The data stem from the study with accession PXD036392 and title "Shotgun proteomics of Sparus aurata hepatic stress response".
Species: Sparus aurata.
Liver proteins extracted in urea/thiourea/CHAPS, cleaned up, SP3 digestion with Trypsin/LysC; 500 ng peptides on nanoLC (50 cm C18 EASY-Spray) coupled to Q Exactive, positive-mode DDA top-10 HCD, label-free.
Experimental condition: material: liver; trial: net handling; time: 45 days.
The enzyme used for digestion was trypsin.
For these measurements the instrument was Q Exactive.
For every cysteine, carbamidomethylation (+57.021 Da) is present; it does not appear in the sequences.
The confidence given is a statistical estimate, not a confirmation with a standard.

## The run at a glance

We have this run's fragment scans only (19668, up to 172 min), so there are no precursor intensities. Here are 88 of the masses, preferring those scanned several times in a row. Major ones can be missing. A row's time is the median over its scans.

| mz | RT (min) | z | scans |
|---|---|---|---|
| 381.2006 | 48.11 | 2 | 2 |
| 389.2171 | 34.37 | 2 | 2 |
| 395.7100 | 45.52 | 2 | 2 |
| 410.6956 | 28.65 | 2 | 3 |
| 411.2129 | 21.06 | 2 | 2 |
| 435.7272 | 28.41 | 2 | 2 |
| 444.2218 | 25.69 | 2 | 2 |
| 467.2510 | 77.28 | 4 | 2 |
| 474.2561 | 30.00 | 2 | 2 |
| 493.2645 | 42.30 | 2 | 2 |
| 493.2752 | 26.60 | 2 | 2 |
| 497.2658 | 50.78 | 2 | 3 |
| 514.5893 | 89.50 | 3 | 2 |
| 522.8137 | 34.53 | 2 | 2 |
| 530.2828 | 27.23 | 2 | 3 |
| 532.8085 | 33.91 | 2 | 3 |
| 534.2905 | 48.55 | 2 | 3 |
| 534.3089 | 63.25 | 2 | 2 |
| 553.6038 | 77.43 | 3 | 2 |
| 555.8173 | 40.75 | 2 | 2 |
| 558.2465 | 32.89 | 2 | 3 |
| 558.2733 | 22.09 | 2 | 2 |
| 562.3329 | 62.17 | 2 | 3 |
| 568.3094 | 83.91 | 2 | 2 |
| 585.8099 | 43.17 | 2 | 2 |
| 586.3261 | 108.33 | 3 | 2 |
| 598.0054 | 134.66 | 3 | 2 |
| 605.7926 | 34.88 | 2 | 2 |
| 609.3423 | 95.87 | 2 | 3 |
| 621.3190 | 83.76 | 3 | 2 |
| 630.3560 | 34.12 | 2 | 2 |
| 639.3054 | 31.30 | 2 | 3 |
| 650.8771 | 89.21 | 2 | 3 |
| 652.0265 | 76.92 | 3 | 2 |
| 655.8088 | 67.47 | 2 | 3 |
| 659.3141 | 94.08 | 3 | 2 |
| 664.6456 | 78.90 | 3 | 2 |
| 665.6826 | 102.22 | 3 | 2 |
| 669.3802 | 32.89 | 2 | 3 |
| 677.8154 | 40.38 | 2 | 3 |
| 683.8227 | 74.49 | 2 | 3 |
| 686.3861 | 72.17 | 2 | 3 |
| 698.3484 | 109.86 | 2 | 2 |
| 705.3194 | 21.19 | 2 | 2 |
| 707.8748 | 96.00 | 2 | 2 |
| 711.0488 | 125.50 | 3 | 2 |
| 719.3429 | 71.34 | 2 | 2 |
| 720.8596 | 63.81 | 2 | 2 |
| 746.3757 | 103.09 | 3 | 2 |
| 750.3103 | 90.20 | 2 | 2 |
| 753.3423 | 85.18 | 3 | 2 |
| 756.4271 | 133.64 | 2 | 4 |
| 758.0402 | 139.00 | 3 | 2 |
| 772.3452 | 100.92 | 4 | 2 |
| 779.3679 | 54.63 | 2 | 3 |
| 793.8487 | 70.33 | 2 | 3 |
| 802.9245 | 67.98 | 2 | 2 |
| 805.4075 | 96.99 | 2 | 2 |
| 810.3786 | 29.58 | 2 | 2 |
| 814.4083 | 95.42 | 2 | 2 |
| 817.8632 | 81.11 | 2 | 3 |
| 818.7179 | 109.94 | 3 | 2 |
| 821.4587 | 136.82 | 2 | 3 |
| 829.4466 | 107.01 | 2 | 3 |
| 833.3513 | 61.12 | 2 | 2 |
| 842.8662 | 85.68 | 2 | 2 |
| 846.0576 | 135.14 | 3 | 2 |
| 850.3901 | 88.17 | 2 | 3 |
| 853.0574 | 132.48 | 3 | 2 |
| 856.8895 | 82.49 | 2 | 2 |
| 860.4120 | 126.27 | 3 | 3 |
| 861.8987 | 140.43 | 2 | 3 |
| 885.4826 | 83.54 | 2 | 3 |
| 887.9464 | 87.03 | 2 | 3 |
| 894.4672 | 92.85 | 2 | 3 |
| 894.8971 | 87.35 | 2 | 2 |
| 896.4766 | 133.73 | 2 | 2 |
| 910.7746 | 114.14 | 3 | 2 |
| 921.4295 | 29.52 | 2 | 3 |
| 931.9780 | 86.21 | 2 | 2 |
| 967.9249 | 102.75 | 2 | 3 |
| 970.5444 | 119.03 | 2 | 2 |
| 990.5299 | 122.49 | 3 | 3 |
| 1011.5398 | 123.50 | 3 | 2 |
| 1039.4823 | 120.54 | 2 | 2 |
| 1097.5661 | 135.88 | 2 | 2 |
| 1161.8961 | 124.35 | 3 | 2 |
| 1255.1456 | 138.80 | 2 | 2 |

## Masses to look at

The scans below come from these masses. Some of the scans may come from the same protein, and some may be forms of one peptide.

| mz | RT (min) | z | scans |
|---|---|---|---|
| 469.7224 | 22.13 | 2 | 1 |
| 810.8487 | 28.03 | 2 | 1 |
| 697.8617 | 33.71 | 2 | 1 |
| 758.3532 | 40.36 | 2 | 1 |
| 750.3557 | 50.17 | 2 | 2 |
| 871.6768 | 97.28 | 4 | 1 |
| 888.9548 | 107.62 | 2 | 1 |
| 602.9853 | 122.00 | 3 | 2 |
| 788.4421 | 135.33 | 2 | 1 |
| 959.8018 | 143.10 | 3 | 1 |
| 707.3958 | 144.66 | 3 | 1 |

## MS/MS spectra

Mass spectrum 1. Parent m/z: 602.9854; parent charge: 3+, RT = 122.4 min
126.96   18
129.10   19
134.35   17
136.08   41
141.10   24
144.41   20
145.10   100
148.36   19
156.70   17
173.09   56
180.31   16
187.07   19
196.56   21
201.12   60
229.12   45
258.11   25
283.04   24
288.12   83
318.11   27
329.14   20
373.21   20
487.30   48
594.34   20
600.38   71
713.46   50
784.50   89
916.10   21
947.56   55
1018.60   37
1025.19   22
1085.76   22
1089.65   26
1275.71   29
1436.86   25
Peak assignments:
129.10	y(1)-H2O+
136.08	Imm-Y
145.10	a(2)+
173.09	b(2)+
187.07	internal AD
201.12	internal LS
229.12	internal DI
258.11	internal ADA
288.12	b(3)+
318.11	internal MAD
329.14	internal ADAA
487.30	y(4)+
600.38	y(5)+
713.46	y(6)+
784.50	y(7)+
947.56	y(8)+
1018.60	y(9)+
1089.65	y(10)+
1275.71	y(12)+
Possible peptides:
#1 TADIMADAAYAILSRPK (firm, 99%)

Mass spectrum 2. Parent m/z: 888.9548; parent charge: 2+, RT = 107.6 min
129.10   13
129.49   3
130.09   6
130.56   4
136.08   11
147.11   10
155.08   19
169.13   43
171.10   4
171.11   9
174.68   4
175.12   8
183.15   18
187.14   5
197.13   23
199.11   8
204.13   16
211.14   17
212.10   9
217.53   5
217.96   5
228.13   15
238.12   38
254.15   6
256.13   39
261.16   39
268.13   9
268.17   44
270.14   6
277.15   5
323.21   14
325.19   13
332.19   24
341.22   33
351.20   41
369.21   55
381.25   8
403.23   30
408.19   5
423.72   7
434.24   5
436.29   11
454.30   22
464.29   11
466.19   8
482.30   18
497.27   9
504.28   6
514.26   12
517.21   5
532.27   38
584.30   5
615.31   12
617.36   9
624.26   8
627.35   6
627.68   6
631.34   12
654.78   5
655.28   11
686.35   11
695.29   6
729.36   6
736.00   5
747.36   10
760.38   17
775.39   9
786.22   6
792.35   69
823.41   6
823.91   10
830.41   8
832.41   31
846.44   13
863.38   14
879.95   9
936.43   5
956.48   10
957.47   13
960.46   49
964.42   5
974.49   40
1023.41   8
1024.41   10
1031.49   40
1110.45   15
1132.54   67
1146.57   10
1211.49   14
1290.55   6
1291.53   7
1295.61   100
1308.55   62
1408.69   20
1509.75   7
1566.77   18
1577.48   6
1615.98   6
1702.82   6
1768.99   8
Peak assignments:
129.10	y(1)-H2O+
130.09	y(1)-NH3+
136.08	Imm-Y
147.11	y(1)+
155.08	internal PG
183.15	a(2)+
204.13	y(2)+
211.14	b(2)+
238.12	internal PGT-H2O
256.13	internal PGT
261.16	y(3)+
268.17	b(3)+
277.15	internal IY
332.19	y(4)+
341.22	a(4)+
351.20	b(4)-H2O+
369.21	b(4)+
403.23	y(5)+
454.30	a(5)+
464.29	b(5)-H2O+
482.30	b(5)+
514.26	y(6)-H2O+
532.27	y(6)+
627.35	b(6)-H2O+
631.34	y(7)+
760.38	y(8)+
823.41	y(17)-H2O++
823.91	y(17)-H2O++ M+1
832.41	y(17)++
879.95	prec-H2O++
960.46	y(10)+
1031.49	y(11)+
1132.54	y(12)+
1146.57	b(11)+
1295.61	y(13)+
1408.69	y(14)+
1509.75	y(15)+
1566.77	y(16)+
Possible peptides:
#1 LPGTIYTAAEEVEAAGGK (firm, 99%)

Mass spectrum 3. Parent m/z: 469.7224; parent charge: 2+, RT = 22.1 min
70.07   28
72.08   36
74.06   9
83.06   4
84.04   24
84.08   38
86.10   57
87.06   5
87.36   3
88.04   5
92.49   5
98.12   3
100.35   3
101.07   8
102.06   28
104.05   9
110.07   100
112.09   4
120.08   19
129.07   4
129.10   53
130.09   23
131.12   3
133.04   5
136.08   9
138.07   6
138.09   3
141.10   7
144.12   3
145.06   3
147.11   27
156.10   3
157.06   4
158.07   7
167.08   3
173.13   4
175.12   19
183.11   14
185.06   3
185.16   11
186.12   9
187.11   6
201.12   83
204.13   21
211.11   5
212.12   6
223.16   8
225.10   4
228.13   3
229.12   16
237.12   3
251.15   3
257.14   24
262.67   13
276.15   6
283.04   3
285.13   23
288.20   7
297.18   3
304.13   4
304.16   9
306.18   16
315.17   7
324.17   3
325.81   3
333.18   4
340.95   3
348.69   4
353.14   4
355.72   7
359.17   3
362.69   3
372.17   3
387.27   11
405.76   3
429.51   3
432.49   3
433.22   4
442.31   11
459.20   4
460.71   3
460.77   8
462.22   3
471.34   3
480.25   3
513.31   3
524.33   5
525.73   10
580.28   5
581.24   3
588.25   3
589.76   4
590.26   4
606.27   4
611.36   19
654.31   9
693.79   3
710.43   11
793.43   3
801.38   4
Peak assignments:
84.04	Imm-E-H2O
84.08	Imm-K-NH3
102.06	Imm-E
110.07	Imm-H
120.08	Imm-F
129.10	y(1)-H2O+
130.09	y(1)-NH3+
147.11	y(1)+
186.12	y(2)-H2O+
187.11	y(2)-NH3+
204.13	y(2)+
257.14	a(2)+
285.13	b(2)+
315.17	y(3)-H2O+
333.18	y(3)+
372.17	b(3)+
459.20	b(4)+
460.71	prec-H2O++
480.25	y(4)+
588.25	b(5)-H2O+
606.27	b(5)+
654.31	y(6)+
801.38	y(7)+
Possible peptides:
#1 HFSSFEGK (firm, 99%)

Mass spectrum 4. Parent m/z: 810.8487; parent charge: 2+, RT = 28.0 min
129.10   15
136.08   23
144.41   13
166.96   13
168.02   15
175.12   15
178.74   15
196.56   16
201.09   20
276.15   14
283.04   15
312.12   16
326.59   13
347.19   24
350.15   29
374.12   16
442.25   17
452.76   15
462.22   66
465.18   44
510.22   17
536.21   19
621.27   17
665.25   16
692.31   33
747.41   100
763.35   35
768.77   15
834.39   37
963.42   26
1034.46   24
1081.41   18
Peak assignments:
175.12	y(1)+
312.12	b(3)-H2O+
621.27	y(5)+
692.31	y(6)+
763.35	y(7)+
834.39	y(8)+
963.42	y(9)+
1034.46	y(10)+
Possible peptides:
#1 EEAEQAEAAAASCQR (firm, 99%)

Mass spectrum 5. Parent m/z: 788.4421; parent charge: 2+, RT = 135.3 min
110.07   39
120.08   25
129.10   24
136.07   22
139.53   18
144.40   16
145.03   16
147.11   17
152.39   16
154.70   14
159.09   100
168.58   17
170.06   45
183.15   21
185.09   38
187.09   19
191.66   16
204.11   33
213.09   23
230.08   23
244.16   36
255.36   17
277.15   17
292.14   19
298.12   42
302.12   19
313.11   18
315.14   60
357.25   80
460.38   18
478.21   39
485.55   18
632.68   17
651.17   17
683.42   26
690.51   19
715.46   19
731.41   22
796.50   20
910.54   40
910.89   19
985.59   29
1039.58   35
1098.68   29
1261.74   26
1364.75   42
Peak assignments:
129.10	y(1)-H2O+
136.07	Imm-Y
147.11	y(1)+
159.09	Imm-W
298.12	b(2)-NH3+
315.14	b(2)+
357.25	y(3)+
478.21	b(3)+
985.59	y(9)+
1098.68	y(10)+
1261.74	y(11)+
Possible peptides:
#1 WQYITLVESVPLK (good, 90%)

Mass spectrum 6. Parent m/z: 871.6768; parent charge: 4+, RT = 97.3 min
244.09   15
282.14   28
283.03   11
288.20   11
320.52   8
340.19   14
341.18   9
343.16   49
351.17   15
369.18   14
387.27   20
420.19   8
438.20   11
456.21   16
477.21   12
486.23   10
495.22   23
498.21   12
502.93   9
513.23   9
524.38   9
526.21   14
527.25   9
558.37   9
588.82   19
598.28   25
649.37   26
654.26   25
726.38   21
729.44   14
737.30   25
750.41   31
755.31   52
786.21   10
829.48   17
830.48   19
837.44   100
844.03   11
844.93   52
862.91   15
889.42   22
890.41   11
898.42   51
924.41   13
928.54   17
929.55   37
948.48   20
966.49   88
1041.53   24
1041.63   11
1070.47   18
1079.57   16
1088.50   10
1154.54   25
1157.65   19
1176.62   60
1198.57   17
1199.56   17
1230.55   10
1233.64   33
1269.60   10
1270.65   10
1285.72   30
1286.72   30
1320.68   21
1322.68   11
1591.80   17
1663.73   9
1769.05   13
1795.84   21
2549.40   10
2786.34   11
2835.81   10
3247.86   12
Peak assignments:
282.14	internal PPS
288.20	y(2)+
340.19	internal PIE
341.18	internal ATPA
369.18	internal PPSS
387.27	y(3)+
456.21	internal PPSSS
498.21	a(4)+
513.23	internal PPSSSG
526.21	b(4)+
527.25	internal PPSSSA
588.82	y(10)++
649.37	y(5)+
654.26	b(6)+
737.30	b(7)-H2O+
750.41	y(6)+
755.31	b(7)+
837.44	y(7)+
844.93	y(16)++
862.91	b(17)++
889.42	b(18)-H2O++
898.42	b(18)++
948.48	y(8)-H2O+
966.49	y(8)+
1070.47	b(10)+
1079.57	y(9)+
1154.54	b(24)++
1176.62	y(10)+
1198.57	b(11)+
1199.56	b(11)+ M+1
1233.64	y(11)+
1320.68	y(12)+
1591.80	y(15)+
1795.84	b(18)+
Possible peptides:
#1 MEQHGATPAFKPPSSSAAPPSSSGPIESTFDVIR (firm, 99%)
Likely also present: VDQIQDIVTGNPTVIK/2 at m/z 870.48, with b(3)+ 343.16, y(8)+ 829.48, y(9)+ 928.54, y(10)+ 1041.63

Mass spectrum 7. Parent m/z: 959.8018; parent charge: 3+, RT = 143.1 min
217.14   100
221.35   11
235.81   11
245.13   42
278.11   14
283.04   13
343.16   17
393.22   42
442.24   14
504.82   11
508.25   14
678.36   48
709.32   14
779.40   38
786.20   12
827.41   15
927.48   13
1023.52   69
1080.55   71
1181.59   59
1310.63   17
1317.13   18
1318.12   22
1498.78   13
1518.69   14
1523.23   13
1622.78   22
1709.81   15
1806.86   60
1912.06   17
Peak assignments:
217.14	a(2)+
245.13	b(2)+
343.16	internal LND
393.22	y(3)+
508.25	y(4)+
678.36	y(6)+
779.40	y(7)+
1023.52	y(9)+
1080.55	y(10)+
1181.59	y(11)+
1310.63	y(12)+
1317.13	y(24)++
1622.78	y(15)+
1709.81	y(16)+
1806.86	y(17)+
Possible peptides:
#1 LMLNDFLSHPSPNTETGPFTGLDAFR (good, 90%)

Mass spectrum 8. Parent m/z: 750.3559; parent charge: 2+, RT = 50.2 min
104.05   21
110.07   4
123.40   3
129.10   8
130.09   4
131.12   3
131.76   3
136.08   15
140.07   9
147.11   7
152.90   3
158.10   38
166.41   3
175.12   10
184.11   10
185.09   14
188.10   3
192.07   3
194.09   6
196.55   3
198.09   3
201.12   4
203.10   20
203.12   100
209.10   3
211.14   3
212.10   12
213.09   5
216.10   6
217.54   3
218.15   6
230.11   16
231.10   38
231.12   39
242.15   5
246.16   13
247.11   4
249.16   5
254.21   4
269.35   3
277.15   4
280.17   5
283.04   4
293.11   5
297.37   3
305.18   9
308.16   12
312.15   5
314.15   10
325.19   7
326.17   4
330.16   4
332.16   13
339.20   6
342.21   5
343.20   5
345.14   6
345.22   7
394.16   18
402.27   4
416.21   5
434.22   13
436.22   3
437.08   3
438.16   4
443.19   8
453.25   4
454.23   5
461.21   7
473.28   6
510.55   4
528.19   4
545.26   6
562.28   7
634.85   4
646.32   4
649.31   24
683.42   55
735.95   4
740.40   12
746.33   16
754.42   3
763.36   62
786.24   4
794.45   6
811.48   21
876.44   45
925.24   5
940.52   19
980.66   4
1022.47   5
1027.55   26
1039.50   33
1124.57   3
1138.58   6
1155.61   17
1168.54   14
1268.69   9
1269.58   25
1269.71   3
Peak assignments:
104.05	Imm-M
129.10	y(1)-H2O+
130.09	y(1)-NH3+
136.08	Imm-Y
147.11	y(1)+
198.09	internal SQ-H2O
201.12	y(2)-NH3+
203.10	internal TE-CO
203.12	a(2)+
213.09	internal TE-H2O
216.10	internal SQ
218.15	y(2)+
231.10	internal TE
231.12	b(2)+
249.16	internal YL-CO
277.15	internal YL
293.11	internal EY
305.18	y(3)+
312.15	internal VTE-H2O
314.15	b(3)-H2O+
330.16	internal VTE
332.16	b(3)+
345.14	internal SQE
394.16	internal TEY
416.21	y(4)-H2O+
434.22	y(4)+
443.19	b(4)-H2O+
461.21	b(4)+
545.26	y(5)-NH3+
562.28	y(5)+
649.31	y(6)+
746.33	y(7)-NH3+
763.36	y(7)+
876.44	y(8)+
1022.47	y(9)-NH3+
1039.50	y(9)+
1168.54	y(10)+
1269.58	y(11)+
Possible peptides:
#1 MVTEYLNSQESAK (firm, 99%)

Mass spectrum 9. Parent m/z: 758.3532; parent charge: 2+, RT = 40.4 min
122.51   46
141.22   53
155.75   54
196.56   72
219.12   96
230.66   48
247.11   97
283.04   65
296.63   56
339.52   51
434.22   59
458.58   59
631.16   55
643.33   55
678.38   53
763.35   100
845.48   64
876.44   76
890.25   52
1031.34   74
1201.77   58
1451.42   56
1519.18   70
Compared with scan 8, this peptide measures about 15.99 Da heavier. The peaks in common include scan 8's y(4)+, y(7)+ and y(8)+. Moved by the same mass: scan 8's b(2)+ to 247.11.
Peak assignments:
219.12	a(2)+
247.11	b(2)+
434.22	y(4)+
763.35	y(7)+
876.44	y(8)+
Possible peptides:
#1 M(ox)VTEYLNSQESAK (good, 90%)

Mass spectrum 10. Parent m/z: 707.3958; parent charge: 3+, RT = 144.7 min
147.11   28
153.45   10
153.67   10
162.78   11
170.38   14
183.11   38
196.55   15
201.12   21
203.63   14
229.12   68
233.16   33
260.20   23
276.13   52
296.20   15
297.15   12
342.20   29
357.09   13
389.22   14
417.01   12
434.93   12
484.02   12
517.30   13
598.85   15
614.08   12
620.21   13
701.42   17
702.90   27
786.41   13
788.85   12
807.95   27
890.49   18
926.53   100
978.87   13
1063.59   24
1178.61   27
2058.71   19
Peak assignments:
147.11	y(1)+
201.12	a(2)+
229.12	b(2)+
260.20	y(2)+
276.13	internal FQ
297.15	internal PQA
342.20	b(3)+
389.22	internal LFQ
517.30	y(4)+
701.42	y(6)+
702.90	y(12)++
807.95	y(14)-NH3++
926.53	y(8)+
1063.59	y(9)+
1178.61	y(10)+
Possible peptides:
#1 LDLFQVLLDHPQALEQLK (firm, 99%)

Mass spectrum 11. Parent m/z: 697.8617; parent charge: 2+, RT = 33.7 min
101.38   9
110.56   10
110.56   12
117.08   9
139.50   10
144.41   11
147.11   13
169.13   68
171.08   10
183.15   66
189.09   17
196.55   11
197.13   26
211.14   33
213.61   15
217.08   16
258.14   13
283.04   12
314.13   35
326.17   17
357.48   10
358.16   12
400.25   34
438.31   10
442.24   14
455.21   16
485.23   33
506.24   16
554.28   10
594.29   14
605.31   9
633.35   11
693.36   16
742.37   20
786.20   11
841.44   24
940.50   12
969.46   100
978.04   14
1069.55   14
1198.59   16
Peak assignments:
147.11	y(1)+
169.13	a(2)+
197.13	b(2)+
258.14	y(2)-H2O+
326.17	b(3)+
358.16	internal VEE
455.21	b(4)+
506.24	y(4)+
554.28	b(5)+
605.31	y(5)+
742.37	y(6)+
841.44	y(7)+
940.50	y(8)+
1069.55	y(9)+
1198.59	y(10)+
Possible peptides:
#1 PVEEVVHVTEEK (firm, 99%)

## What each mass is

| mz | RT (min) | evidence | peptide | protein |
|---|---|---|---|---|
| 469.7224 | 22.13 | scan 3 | HFSSFEGK | Cytochrome P450, family 2, subfamily P, polypeptide 6 (A0A671V956) |
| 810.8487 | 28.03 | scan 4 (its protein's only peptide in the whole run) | EEAEQAEAAAASCQR | ARMC1 (rests on one peptide) |
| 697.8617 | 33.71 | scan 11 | PVEEVVHVTEEK | SND1 |
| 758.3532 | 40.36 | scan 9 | M(ox)VTEYLNSQESAK | SND1 |
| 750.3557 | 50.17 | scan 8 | MVTEYLNSQESAK | SND1 |
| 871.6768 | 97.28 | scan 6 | MEQHGATPAFKPPSSSAAPPSSSGPIESTFDVIR | HSDL2 |
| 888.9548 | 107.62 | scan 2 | LPGTIYTAAEEVEAAGGK | HSDL2 |
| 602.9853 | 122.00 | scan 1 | TADIMADAAYAILSRPK | HSDL2 |
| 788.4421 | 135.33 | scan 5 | WQYITLVESVPLK | CZIB |
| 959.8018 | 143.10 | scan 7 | LMLNDFLSHPSPNTETGPFTGLDAFR | HMGCS1 |
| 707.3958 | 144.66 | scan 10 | LDLFQVLLDHPQALEQLK | D-serine dehydratase (A0A671YLA9) |

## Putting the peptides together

- Scans 1, 2 and 6: 3 peptides of Hydroxysteroid dehydrogenase-like protein 2 (HSDL2, A0A671W370). These scans cover residues 71-88, 241-257 and 306-339 of its 440 residues.
- Scans 8, 9 and 11: 2 peptides of Staphylococcal nuclease domain-containing protein (SND1, A0A671Z3A8). These scans cover residues 666-677 and 875-887 of its 911 residues.